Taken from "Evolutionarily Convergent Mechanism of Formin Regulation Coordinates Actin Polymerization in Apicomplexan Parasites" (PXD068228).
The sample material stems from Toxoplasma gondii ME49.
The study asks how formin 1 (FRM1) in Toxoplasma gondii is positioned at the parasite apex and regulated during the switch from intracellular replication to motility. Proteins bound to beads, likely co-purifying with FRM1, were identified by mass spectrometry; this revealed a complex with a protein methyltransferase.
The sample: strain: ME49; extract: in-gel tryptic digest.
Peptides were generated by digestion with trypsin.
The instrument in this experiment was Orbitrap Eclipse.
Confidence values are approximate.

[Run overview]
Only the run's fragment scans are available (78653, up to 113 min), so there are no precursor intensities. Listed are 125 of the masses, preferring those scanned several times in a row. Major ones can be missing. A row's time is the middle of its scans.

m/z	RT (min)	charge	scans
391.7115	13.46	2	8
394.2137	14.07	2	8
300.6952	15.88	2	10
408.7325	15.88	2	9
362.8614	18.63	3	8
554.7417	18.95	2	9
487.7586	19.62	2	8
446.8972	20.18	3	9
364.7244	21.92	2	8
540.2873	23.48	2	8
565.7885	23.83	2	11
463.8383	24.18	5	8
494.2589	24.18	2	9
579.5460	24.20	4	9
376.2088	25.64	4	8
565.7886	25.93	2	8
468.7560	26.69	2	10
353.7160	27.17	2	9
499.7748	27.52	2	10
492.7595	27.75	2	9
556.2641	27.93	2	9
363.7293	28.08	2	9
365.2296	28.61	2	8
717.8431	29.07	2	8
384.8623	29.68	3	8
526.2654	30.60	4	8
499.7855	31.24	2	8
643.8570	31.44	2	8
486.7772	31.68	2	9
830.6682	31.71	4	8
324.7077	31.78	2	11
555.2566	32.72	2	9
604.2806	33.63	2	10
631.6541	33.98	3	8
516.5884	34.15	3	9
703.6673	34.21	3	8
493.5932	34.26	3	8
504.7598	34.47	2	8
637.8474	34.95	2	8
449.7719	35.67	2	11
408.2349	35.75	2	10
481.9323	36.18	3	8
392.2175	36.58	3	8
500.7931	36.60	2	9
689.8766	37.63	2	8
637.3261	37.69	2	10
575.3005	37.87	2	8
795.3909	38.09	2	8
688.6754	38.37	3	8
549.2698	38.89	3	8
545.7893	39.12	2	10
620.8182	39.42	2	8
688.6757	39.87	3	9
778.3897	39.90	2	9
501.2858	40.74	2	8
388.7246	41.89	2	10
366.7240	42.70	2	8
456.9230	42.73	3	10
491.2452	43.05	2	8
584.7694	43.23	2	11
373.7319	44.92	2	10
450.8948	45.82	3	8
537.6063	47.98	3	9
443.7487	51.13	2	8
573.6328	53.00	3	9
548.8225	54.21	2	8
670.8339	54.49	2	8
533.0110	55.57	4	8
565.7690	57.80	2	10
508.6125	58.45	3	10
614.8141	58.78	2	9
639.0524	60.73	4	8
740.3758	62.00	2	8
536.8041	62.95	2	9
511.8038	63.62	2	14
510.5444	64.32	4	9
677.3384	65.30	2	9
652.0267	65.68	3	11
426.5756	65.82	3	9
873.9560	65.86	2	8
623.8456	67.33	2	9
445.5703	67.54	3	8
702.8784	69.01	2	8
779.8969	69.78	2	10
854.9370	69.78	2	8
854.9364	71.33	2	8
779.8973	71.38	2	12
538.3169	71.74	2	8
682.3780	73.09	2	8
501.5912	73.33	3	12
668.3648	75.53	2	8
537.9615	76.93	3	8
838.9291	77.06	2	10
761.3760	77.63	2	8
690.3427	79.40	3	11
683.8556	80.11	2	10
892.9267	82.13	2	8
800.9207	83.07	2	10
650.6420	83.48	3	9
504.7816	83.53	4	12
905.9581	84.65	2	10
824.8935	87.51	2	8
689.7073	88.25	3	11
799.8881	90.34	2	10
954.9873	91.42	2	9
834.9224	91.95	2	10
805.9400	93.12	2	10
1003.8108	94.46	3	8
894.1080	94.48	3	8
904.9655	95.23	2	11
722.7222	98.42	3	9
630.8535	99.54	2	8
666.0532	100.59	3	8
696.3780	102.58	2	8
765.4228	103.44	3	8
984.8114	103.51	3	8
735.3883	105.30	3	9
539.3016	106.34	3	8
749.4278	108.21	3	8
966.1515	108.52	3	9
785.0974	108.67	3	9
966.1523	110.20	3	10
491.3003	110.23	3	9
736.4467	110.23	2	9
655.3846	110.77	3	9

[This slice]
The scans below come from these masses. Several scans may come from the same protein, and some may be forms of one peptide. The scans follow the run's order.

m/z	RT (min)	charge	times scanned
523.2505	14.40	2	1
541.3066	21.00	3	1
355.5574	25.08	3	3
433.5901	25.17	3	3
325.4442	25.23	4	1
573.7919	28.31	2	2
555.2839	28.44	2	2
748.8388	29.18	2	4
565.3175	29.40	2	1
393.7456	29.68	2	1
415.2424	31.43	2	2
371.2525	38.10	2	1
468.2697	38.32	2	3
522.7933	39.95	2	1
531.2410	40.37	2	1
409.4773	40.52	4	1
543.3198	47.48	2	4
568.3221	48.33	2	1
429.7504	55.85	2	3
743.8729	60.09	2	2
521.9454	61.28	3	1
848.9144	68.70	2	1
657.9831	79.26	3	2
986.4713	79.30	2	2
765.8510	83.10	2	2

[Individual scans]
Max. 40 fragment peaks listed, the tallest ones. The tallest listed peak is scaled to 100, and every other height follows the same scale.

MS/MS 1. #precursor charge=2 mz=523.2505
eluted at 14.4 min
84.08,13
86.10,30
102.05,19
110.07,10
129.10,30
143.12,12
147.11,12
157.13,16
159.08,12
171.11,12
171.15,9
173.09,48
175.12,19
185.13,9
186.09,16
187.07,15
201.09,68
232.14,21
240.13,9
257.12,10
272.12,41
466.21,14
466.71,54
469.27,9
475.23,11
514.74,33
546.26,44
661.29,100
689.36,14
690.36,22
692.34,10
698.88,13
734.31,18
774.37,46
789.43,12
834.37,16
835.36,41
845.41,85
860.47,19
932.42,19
Sequence: AEALDAQDGR
ID confidence: firm
Alternative assignments: none close
Ion assignments: 175.12 = y1; 232.14 = y2; 475.23 = y4; 546.26 = y5; 661.29 = y6; 774.37 = y7; 845.41 = y8; 201.09 = b2; 272.12 = b3; 173.09 = a2; 514.74 = prec-NH3++; 157.13 = int(AL-CO); 159.08 = int(DA-CO); 185.13 = int(AL); 187.07 = int(DA); 86.10 = L/I immonium; 102.05 = E immonium

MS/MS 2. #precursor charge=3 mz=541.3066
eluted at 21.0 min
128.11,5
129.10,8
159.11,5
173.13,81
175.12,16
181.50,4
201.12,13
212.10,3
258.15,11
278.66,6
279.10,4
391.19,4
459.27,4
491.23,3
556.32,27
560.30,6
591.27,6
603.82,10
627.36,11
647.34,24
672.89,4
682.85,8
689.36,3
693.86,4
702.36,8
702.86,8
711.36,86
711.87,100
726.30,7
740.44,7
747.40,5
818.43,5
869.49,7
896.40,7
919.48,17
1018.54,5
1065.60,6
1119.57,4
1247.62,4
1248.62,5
Sequence: KGENKPVEIAPNVAR
ID confidence: firm
Alternative assignments: none close
Ion assignments: 175.12 = y1; 459.27 = y4; 556.32 = y5; 278.66 = y5++; 627.36 = y6; 740.44 = y7; 869.49 = y8; 1065.60 = y10; 747.40 = y14++

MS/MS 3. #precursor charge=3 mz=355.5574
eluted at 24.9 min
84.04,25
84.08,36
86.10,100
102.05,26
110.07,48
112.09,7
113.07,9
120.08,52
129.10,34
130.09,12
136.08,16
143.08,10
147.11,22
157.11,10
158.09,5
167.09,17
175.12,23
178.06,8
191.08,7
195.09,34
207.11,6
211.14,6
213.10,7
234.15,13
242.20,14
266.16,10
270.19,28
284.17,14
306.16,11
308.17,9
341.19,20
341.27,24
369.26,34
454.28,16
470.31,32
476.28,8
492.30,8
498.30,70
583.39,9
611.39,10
Sequence: RLVELLGHK
ID confidence: firm
Alternative assignments: none close
Ion assignments: 147.11 = y1; 284.17 = y2; 341.19 = y3; 454.28 = y4; 270.19 = b2; 369.26 = b3; 498.30 = b4; 611.39 = b5; 129.10 = y1-H2O; 130.09 = y1-NH3; 266.16 = y2-H2O; 242.20 = a2; 341.27 = a3; 470.31 = a4; 583.39 = a5; 167.09 = int(GH-CO); 195.09 = int(GH); 308.17 = int(LGH); 84.04 = E-H2O immonium; 84.08 = K-NH3 immonium; 86.10 = L/I immonium; 102.05 = E immonium; 110.07 = H immonium; 112.09 = R-NH3 immonium

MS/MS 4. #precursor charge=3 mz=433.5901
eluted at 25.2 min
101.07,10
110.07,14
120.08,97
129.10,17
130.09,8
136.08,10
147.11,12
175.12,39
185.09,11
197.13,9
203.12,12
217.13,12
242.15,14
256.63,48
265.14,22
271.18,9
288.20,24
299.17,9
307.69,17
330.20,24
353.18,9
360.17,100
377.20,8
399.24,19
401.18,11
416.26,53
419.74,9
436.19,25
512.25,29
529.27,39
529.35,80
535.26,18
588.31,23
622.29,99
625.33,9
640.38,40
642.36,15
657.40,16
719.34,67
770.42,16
Sequence: KREDLQLQIR
ID confidence: firm
Alternative assignments: none close
Ion assignments: 175.12 = y1; 288.20 = y2; 416.26 = y3; 529.35 = y4; 657.40 = y5; 529.27 = b4; 265.14 = b4++; 642.36 = b5; 770.42 = b6; 271.18 = y2-NH3; 399.24 = y3-NH3; 640.38 = y5-NH3; 512.25 = b4-NH3; 256.63 = b4-NH3++; 625.33 = b5-NH3; 377.20 = b6-NH3++; 242.15 = int(LQ); 401.18 = int(RED); 101.07 = Q immonium

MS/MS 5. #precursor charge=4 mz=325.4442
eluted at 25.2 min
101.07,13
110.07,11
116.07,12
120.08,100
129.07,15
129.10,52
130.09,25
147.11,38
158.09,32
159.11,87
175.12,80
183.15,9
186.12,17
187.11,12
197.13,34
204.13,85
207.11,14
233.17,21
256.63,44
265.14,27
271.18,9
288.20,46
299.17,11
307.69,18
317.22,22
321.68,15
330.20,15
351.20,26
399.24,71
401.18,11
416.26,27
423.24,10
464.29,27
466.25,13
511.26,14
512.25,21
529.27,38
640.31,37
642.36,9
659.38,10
Same neutral mass as scan 4, at another charge and at about the same time. Recurring here: that scan's b4, b4++, b5, y1, y2 and y3.
Sequence: KREDLQLQIR
ID confidence: firm
Alternative assignments: none close
Ion assignments: 175.12 = y1; 288.20 = y2; 416.26 = y3; 529.27 = b4; 265.14 = b4++; 642.36 = b5; 321.68 = b5++; 158.09 = y1-NH3; 271.18 = y2-NH3; 399.24 = y3-NH3; 511.26 = b4-H2O; 512.25 = b4-NH3; 256.63 = b4-NH3++; 401.18 = int(RED); 101.07 = Q immonium

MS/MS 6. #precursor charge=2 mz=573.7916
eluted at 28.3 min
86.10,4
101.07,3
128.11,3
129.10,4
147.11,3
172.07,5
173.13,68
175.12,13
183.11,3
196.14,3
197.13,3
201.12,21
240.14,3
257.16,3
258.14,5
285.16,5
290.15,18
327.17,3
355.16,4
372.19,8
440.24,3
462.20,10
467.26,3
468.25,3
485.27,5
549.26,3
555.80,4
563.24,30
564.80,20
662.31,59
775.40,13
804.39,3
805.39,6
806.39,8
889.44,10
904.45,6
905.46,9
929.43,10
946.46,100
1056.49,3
Sequence: TVGNIVTGDDR
ID confidence: firm
Alternative assignments: none close
Ion assignments: 175.12 = y1; 290.15 = y2; 462.20 = y4; 563.24 = y5; 662.31 = y6; 775.40 = y7; 889.44 = y8; 946.46 = y9; 201.12 = b2; 258.14 = b3; 372.19 = b4; 485.27 = b5; 929.43 = y9-NH3; 183.11 = b2-H2O; 240.14 = b3-H2O; 355.16 = b4-NH3; 467.26 = b5-H2O; 468.25 = b5-NH3; 173.13 = a2; 172.07 = int(GN); 285.16 = int(GNI); 86.10 = L/I immonium

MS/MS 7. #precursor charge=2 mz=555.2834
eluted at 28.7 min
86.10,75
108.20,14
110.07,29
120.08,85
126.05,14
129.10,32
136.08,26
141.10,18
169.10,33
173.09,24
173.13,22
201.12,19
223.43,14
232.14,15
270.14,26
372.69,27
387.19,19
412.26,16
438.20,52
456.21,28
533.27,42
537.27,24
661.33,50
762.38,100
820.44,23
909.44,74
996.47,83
Sequence: LSFTQTEQR
ID confidence: firm
Alternative assignments: none close
Ion assignments: 533.27 = y4; 661.33 = y5; 762.38 = y6; 909.44 = y7; 996.47 = y8; 201.12 = b2; 372.69 = y6-H2O++; 173.13 = a2; 86.10 = L/I immonium; 120.08 = F immonium

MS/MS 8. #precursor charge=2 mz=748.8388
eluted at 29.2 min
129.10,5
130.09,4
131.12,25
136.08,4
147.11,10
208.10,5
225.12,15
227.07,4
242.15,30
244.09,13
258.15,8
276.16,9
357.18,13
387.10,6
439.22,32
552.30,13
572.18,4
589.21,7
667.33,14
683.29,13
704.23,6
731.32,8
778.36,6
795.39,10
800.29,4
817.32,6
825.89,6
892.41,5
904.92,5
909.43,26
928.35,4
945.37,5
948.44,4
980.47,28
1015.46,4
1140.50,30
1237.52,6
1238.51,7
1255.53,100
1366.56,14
Sequence: LQDC(cam)ANQDIYEK
ID confidence: firm
Alternative assignments: none close
Ion assignments: 147.11 = y1; 276.16 = y2; 439.22 = y3; 552.30 = y4; 667.33 = y5; 795.39 = y6; 909.43 = y7; 980.47 = y8; 1140.50 = y9; 1255.53 = y10; 242.15 = b2; 357.18 = b3; 945.37 = b8; 129.10 = y1-H2O; 130.09 = y1-NH3; 258.15 = y2-H2O; 778.36 = y6-NH3; 892.41 = y7-NH3; 1237.52 = y10-H2O; 1238.51 = y10-NH3; 1366.56 = y11-NH3; 683.29 = y11-H2O++; 225.12 = b2-NH3; 928.35 = b8-NH3; 244.09 = int(QD); 136.08 = Y immonium

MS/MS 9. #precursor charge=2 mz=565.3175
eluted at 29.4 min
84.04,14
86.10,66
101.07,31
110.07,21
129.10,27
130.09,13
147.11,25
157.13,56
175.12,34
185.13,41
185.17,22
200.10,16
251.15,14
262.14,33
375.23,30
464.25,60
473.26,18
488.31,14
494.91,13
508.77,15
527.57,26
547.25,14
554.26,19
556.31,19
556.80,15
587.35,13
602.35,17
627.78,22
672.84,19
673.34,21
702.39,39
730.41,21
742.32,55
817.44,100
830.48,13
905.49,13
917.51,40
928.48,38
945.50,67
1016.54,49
Sequence: LAQSQNILDK
ID confidence: firm
Alternative assignments: none close
Ion assignments: 147.11 = y1; 262.14 = y2; 375.23 = y3; 488.31 = y4; 602.35 = y5; 730.41 = y6; 817.44 = y7; 945.50 = y8; 473.26 = y8++; 1016.54 = y9; 508.77 = y9++; 185.13 = b2; 129.10 = y1-H2O; 130.09 = y1-NH3; 928.48 = y8-NH3; 464.25 = y8-H2O++; 157.13 = a2; 556.31 = prec-H2O++; 556.80 = prec-NH3++; 200.10 = int(AQ); 84.04 = Q-NH3 immonium; 86.10 = L/I immonium; 101.07 = Q immonium

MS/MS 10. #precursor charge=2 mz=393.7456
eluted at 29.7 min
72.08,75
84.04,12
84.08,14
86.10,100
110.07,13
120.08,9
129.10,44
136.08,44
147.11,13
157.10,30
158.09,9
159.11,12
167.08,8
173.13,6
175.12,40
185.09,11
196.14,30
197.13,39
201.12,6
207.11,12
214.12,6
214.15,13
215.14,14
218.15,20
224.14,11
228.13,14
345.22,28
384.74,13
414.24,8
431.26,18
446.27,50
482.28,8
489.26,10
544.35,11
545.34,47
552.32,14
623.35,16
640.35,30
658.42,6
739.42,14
Sequence: QLVTGLR
ID confidence: firm
Alternative assignments: none close
Ion assignments: 175.12 = y1; 345.22 = y3; 446.27 = y4; 545.34 = y5; 658.42 = y6; 158.09 = y1-NH3; 224.14 = b2-H2O; 214.15 = a2; 384.74 = prec-H2O++; 173.13 = int(VT-CO); 201.12 = int(VT); 72.08 = V immonium; 84.04 = Q-NH3 immonium; 86.10 = L/I immonium

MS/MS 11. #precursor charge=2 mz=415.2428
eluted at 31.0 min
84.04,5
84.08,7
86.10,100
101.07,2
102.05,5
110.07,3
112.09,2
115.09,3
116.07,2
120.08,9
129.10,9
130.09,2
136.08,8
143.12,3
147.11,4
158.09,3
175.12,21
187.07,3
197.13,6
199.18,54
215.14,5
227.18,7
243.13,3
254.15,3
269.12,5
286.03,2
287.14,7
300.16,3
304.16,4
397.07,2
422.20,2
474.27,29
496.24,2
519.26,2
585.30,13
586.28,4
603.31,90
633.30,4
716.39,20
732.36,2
Sequence: LIEGIER
ID confidence: good
Alternative assignments: LLEAVER (speculative)
More than one sequence is compatible with the scan.
Ion assignments (best match): 175.12 = y1; 304.16 = y2; 474.27 = y4; 603.31 = y5; 716.39 = y6; 227.18 = b2; 158.09 = y1-NH3; 287.14 = y2-NH3; 585.30 = y5-H2O; 586.28 = y5-NH3; 199.18 = a2; 187.07 = int(EG); 215.14 = int(IE-CO); 243.13 = int(IE); 300.16 = int(IEG); 84.04 = E-H2O immonium; 86.10 = L/I immonium; 102.05 = E immonium; 112.09 = R-NH3 immonium

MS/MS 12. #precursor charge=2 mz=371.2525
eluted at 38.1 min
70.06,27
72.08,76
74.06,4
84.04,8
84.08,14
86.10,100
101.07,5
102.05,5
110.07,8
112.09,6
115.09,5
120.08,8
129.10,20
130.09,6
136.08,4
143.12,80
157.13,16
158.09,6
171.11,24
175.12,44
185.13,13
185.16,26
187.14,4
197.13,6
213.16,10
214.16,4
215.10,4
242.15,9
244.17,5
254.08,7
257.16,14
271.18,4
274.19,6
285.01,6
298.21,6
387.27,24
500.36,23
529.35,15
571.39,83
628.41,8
Sequence: AVAILVR
ID confidence: good
Alternative assignments: none close
Ion assignments: 175.12 = y1; 274.19 = y2; 387.27 = y3; 500.36 = y4; 571.39 = y5; 171.11 = b2; 242.15 = b3; 158.09 = y1-NH3; 257.16 = y2-NH3; 143.12 = a2; 214.16 = a3; 157.13 = int(AI-CO); 185.13 = int(AI); 185.16 = int(LV-CO); 213.16 = int(LV); 298.21 = int(AIL); 72.08 = V immonium; 86.10 = L/I immonium; 112.09 = R-NH3 immonium

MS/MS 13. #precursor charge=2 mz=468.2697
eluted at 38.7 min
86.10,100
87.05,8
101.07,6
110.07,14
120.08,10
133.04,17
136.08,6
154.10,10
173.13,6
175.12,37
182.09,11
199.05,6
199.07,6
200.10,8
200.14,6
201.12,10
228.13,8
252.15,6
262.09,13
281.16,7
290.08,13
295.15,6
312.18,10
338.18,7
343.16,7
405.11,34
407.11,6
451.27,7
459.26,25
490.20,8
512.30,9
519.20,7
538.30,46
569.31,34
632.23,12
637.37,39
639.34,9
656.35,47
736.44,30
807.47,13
Sequence: QAVVSLYR
ID confidence: firm
Alternative assignments: none close
Ion assignments: 175.12 = y1; 338.18 = y2; 451.27 = y3; 538.30 = y4; 637.37 = y5; 736.44 = y6; 807.47 = y7; 200.10 = b2; 182.09 = b2-H2O; 281.16 = b3-H2O; 101.07 = a1; 459.26 = prec-H2O++; 173.13 = int(SL-CO); 201.12 = int(SL); 86.10 = L/I immonium; 136.08 = Y immonium
Probably co-isolated: C(cam)EDINISGSLHR [z=3] - 290.08 = b2; 312.18 = y2; 405.11 = b3; 512.30 = y4; 569.31 = y5; 632.23 = b5; 656.35 = y6

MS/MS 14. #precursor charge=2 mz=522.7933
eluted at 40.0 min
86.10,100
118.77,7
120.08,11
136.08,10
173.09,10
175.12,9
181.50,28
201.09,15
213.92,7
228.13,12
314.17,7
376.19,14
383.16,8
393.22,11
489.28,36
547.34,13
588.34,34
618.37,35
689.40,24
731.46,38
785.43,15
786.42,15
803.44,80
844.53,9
Sequence: AGINTVLNSR
ID confidence: firm
Alternative assignments: none close
Ion assignments: 175.12 = y1; 376.19 = y3; 489.28 = y4; 588.34 = y5; 689.40 = y6; 803.44 = y7; 785.43 = y7-H2O; 786.42 = y7-NH3; 393.22 = y7-H2O++; 228.13 = int(IN); 86.10 = L/I immonium

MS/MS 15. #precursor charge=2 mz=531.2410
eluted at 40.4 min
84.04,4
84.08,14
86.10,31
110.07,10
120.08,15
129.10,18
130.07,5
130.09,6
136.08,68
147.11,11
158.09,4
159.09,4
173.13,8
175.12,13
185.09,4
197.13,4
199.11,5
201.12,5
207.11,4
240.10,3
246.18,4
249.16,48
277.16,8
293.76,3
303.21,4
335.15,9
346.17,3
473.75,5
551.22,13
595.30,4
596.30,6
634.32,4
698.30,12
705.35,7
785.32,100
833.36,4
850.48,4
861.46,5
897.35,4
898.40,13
Sequence: YLSFSEC(cam)R
ID confidence: firm
Alternative assignments: none close
Ion assignments: 175.12 = y1; 335.15 = y2; 551.22 = y4; 698.30 = y5; 785.32 = y6; 898.40 = y7; 277.16 = b2; 158.09 = y1-NH3; 346.17 = b3-H2O; 249.16 = a2; 173.13 = int(LS-CO); 201.12 = int(LS); 84.04 = E-H2O immonium; 86.10 = L/I immonium; 120.08 = F immonium; 136.08 = Y immonium

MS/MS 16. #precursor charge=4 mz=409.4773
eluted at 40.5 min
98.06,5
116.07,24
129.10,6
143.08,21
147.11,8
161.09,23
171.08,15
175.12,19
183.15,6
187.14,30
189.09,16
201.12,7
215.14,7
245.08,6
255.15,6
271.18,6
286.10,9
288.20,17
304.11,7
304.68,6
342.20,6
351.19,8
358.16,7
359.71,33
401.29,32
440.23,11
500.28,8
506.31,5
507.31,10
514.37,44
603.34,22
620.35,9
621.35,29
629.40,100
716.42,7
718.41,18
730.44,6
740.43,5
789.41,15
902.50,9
Sequence: ADRPPVPLDEEKLR
ID confidence: good
Alternative assignments: none close
Ion assignments: 175.12 = y1; 288.20 = y2; 789.41 = y6; 902.50 = y7; 500.28 = y8++; 440.23 = b4; 271.18 = y2-NH3
Probably co-isolated: STDLLIR [z=2] - 189.09 = b2; 304.11 = b3; 401.29 = y3; 514.37 = y4; 629.40 = y5; 730.44 = y6

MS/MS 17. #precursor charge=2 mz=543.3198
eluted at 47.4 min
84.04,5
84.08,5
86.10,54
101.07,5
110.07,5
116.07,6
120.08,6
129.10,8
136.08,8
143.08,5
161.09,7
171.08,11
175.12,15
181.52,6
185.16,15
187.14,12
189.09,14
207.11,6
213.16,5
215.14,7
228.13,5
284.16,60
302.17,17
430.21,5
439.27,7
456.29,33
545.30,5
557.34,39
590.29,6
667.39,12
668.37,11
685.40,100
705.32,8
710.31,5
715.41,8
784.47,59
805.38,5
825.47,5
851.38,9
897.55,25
Sequence: STLVQTPALR
ID confidence: firm
Alternative assignments: none close
Ion assignments: 175.12 = y1; 456.29 = y4; 557.34 = y5; 685.40 = y6; 784.47 = y7; 897.55 = y8; 189.09 = b2; 302.17 = b3; 439.27 = y4-NH3; 667.39 = y6-H2O; 668.37 = y6-NH3; 171.08 = b2-H2O; 284.16 = b3-H2O; 161.09 = a2; 185.16 = int(LV-CO); 187.14 = int(TL-CO); 213.16 = int(LV); 215.14 = int(TL); 228.13 = int(VQ); 84.04 = Q-NH3 immonium; 86.10 = L/I immonium; 101.07 = Q immonium

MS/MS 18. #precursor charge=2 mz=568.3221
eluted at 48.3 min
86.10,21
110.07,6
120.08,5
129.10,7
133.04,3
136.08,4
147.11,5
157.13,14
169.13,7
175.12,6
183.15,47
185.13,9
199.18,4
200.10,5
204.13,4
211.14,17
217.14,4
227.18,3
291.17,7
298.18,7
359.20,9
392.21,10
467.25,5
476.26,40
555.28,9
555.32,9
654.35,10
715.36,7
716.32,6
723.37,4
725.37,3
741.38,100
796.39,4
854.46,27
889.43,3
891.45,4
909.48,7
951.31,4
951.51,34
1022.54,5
Sequence: IAPISVYTSGK
ID confidence: firm
Alternative assignments: none close
Ion assignments: 147.11 = y1; 204.13 = y2; 291.17 = y3; 392.21 = y4; 555.28 = y5; 654.35 = y6; 741.38 = y7; 854.46 = y8; 951.51 = y9; 476.26 = y9++; 1022.54 = y10; 185.13 = b2; 129.10 = y1-H2O; 723.37 = y7-H2O; 467.25 = y9-H2O++; 157.13 = a2; 183.15 = int(PI-CO); 211.14 = int(PI); 298.18 = int(PIS); 86.10 = L/I immonium; 136.08 = Y immonium

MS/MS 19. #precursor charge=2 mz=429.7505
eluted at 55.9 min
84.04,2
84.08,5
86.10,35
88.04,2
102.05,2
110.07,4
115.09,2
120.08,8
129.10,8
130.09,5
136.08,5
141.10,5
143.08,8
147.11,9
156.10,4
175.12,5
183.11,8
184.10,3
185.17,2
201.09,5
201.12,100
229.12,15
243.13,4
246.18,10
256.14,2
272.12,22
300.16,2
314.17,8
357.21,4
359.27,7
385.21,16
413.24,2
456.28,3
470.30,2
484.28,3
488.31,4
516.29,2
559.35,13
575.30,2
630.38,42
Sequence: DLAAELVK
ID confidence: firm
Alternative assignments: none close
Ion assignments: 147.11 = y1; 246.18 = y2; 359.27 = y3; 488.31 = y4; 559.35 = y5; 630.38 = y6; 229.12 = b2; 300.16 = b3; 129.10 = y1-H2O; 130.09 = y1-NH3; 470.30 = y4-H2O; 88.04 = a1; 201.12 = a2; 115.09 = int(AA-CO); 143.08 = int(AA); 201.09 = int(AE); 243.13 = int(EL); 272.12 = int(AAE); 314.17 = int(AEL); 385.21 = int(LAAE); 413.24 = int(AELV); 84.04 = E-H2O immonium; 84.08 = K-NH3 immonium; 86.10 = L/I immonium; 102.05 = E immonium

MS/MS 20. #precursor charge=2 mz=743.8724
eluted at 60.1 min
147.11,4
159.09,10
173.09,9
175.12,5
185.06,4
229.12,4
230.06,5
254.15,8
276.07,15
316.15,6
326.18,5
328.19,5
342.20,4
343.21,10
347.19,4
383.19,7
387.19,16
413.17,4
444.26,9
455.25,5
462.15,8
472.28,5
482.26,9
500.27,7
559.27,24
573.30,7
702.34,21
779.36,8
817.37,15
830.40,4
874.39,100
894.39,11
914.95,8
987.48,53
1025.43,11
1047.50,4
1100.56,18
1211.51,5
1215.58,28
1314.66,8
Sequence: ATVDLLGDEETPAR
ID confidence: firm
Alternative assignments: none close
Ion assignments: 175.12 = y1; 343.21 = y3; 444.26 = y4; 573.30 = y5; 702.34 = y6; 817.37 = y7; 874.39 = y8; 987.48 = y9; 1100.56 = y10; 1215.58 = y11; 1314.66 = y12; 173.09 = b2; 387.19 = b4; 500.27 = b5; 326.18 = y3-NH3; 254.15 = b3-H2O; 482.26 = b5-H2O; 472.28 = a5; 229.12 = int(DL); 316.15 = int(TVD); 328.19 = int(VDL); 342.20 = int(DLL)
Probably co-isolated: C(cam)DWMDGYPDAEK [z=2] - 147.11 = y1; 276.07 = b2; 347.19 = y3; 462.15 = b3; 559.27 = y5; 779.36 = y7; 894.39 = y8; 1025.43 = y9; 1211.51 = y10

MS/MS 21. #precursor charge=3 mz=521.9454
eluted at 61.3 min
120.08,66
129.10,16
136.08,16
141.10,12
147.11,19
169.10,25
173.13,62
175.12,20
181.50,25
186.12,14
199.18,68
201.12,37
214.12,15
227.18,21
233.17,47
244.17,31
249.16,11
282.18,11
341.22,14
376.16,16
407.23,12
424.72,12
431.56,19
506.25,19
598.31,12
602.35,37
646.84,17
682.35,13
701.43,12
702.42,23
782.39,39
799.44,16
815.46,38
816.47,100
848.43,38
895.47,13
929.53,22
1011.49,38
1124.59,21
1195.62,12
Sequence: SLAPALYGMEEVKR
ID confidence: firm
Alternative assignments: none close
Ion assignments: 175.12 = y1; 848.43 = y7; 424.72 = y7++; 1011.49 = y8; 506.25 = y8++; 1124.59 = y9; 1195.62 = y10; 598.31 = y10++; 646.84 = y11++; 431.56 = y11+++; 682.35 = y12++; 201.12 = b2; 173.13 = a2; 244.17 = a3; 282.18 = int(LAP); 136.08 = Y immonium

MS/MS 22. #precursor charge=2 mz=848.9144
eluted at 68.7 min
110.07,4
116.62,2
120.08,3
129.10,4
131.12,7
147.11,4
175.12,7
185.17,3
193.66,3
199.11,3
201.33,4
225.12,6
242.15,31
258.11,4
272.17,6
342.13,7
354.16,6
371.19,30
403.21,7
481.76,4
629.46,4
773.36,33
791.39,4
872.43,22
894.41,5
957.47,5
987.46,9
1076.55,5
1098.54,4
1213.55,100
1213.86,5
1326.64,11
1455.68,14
Sequence: LQELPEDVPTGDMPR
ID confidence: firm
Alternative assignments: none close
Ion assignments: 175.12 = y1; 272.17 = y2; 403.21 = y3; 773.36 = y7; 872.43 = y8; 987.46 = y9; 1213.55 = y11; 1326.64 = y12; 1455.68 = y13; 242.15 = b2; 371.19 = b3; 225.12 = b2-NH3; 354.16 = b3-NH3; 199.11 = int(PT); 258.11 = int(QE); 342.13 = int(PED)

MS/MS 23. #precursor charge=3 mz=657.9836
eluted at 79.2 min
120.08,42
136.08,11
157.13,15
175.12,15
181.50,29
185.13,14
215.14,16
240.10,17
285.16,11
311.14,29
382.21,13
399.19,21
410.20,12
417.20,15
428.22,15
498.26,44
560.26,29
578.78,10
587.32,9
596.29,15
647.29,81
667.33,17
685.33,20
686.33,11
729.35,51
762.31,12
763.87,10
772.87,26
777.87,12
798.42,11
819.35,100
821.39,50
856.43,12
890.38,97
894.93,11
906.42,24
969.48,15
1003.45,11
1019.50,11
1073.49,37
Sequence: EQAVWALGNIAGDSPQC(cam)R
ID confidence: firm
Alternative assignments: none close
Ion assignments: 175.12 = y1; 560.26 = y4; 647.29 = y5; 762.31 = y6; 819.35 = y7; 890.38 = y8; 1003.45 = y9; 772.87 = y14++; 428.22 = b4; 685.33 = b6; 798.42 = b7; 969.48 = b9; 763.87 = y14-H2O++; 240.10 = b2-H2O; 311.14 = b3-H2O; 410.20 = b4-H2O; 596.29 = b5-H2O; 667.33 = b6-H2O; 157.13 = int(AL-CO); 185.13 = int(AL); 285.16 = int(LGN)

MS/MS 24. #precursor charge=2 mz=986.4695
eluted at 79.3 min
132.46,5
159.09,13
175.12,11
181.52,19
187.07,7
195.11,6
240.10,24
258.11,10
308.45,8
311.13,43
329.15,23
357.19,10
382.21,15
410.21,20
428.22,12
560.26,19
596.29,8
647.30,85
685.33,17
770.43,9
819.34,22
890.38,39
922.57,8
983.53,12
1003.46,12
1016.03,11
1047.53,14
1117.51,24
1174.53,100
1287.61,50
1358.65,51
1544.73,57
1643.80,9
The same neutral mass as scan 23, at another charge and at about the same time. The peaks in common include that scan's b6, y1, y4, y5, y7, y8 and y9.
Sequence: EQAVWALGNIAGDSPQC(cam)R
ID confidence: firm
Alternative assignments: none close
Ion assignments: 175.12 = y1; 560.26 = y4; 647.30 = y5; 819.34 = y7; 890.38 = y8; 1003.46 = y9; 1117.51 = y10; 1174.53 = y11; 1287.61 = y12; 1358.65 = y13; 1544.73 = y14; 1643.80 = y15; 258.11 = b2; 329.15 = b3; 685.33 = b6; 240.10 = b2-H2O; 311.13 = b3-H2O; 410.21 = b4-H2O; 596.29 = b5-H2O; 357.19 = int(AVW); 159.09 = W immonium

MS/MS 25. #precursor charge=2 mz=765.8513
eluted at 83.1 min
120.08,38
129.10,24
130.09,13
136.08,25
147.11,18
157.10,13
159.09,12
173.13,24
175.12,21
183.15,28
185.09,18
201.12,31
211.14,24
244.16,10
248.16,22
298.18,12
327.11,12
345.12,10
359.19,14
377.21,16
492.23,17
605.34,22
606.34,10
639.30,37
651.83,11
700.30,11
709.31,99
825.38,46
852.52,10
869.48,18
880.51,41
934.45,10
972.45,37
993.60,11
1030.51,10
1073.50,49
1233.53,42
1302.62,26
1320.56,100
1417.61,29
Sequence: LPSC(cam)TFWFDETK
ID confidence: firm
Alternative assignments: none close
Ion assignments: 147.11 = y1; 248.16 = y2; 377.21 = y3; 492.23 = y4; 639.30 = y5; 825.38 = y6; 972.45 = y7; 1073.50 = y8; 1233.53 = y9; 1320.56 = y10; 1417.61 = y11; 709.31 = y11++; 211.14 = b2; 298.18 = b3; 129.10 = y1-H2O; 130.09 = y1-NH3; 359.19 = y3-H2O; 700.30 = y11-H2O++; 183.15 = a2; 157.10 = int(PS-CO); 185.09 = int(PS); 327.11 = int(PSC(cam)-H2O); 345.12 = int(PSC(cam)); 120.08 = F immonium; 159.09 = W immonium

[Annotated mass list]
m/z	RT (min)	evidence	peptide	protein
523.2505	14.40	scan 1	AEALDAQDGR	Importin subunit alpha (A0A125YID0)
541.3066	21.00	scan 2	KGENKPVEIAPNVAR	SWIRM domain-containing protein (S8FBF5)
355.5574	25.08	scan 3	RLVELLGHK	Importin subunit alpha (A0A125YID0)
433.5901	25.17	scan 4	KREDLQLQIR	Importin subunit alpha (A0A125YID0)
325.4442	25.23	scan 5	KREDLQLQIR	Importin subunit alpha (A0A125YID0)
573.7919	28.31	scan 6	TVGNIVTGDDR	Importin subunit alpha (A0A125YID0)
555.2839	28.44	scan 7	LSFTQTEQR	DNA helicase (A0A125YSK8)
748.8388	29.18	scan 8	LQDC(cam)ANQDIYEK	Importin subunit alpha (A0A125YID0)
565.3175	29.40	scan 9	LAQSQNILDK	DNA helicase (A0A125YSK8)
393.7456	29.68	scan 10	QLVTGLR	DNA helicase (A0A125YSK8)
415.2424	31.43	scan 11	LIEGIER	SWIRM domain-containing protein (S8FBF5)
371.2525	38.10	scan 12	AVAILVR	DNA helicase (A0A125YSK8)
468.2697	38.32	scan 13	QAVVSLYR	SWIRM domain-containing protein (S8FBF5)
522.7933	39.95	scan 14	AGINTVLNSR	DNA helicase (A0A125YSK8)
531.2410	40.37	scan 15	YLSFSEC(cam)R	SWIRM domain-containing protein (S8FBF5)
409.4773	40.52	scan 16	ADRPPVPLDEEKLR	SWIRM domain-containing protein (S8FBF5)
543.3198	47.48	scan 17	STLVQTPALR	Importin subunit alpha (A0A125YID0)
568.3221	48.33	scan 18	IAPISVYTSGK	DNA helicase (A0A125YSK8)
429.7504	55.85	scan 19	DLAAELVK	SWIRM domain-containing protein (S8FBF5)
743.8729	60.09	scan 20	ATVDLLGDEETPAR	SWIRM domain-containing protein (S8FBF5)
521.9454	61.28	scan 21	SLAPALYGMEEVKR	DNA helicase (A0A125YSK8)
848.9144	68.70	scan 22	LQELPEDVPTGDMPR	DNA helicase (A0A125YSK8)
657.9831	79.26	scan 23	EQAVWALGNIAGDSPQC(cam)R	Importin subunit alpha (A0A125YID0)
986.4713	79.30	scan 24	EQAVWALGNIAGDSPQC(cam)R	Importin subunit alpha (A0A125YID0)
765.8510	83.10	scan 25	LPSC(cam)TFWFDETK	SWIRM domain-containing protein (S8FBF5)

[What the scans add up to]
- Scans 1, 3, 4, 5, 6, 8, 17, 23 and 24: 7 peptides of Importin subunit alpha (TGME49_252290, A0A125YID0). These scans cover residues 22-31, 44-53, 188-205, 301-330 and 485-496 of its 545 residues.
- Scans 2, 11, 13, 15, 16, 19, 20 and 25: 8 peptides of SWIRM domain-containing protein (TGME49_286920, S8FBF5). These scans cover residues 158-172, 234-247, 268-279, 311-318, 324-331, 502-508, 588-601 and 763-770 of its 780 residues.
- Scans 7, 9, 10, 12, 14, 18, 21 and 22: 8 peptides of DNA helicase (TGME49_243920, A0A125YSK8). These scans cover residues 110-116, 294-308, 377-385, 391-400, 404-417, 463-473, 537-546 and 773-779 of its 794 residues.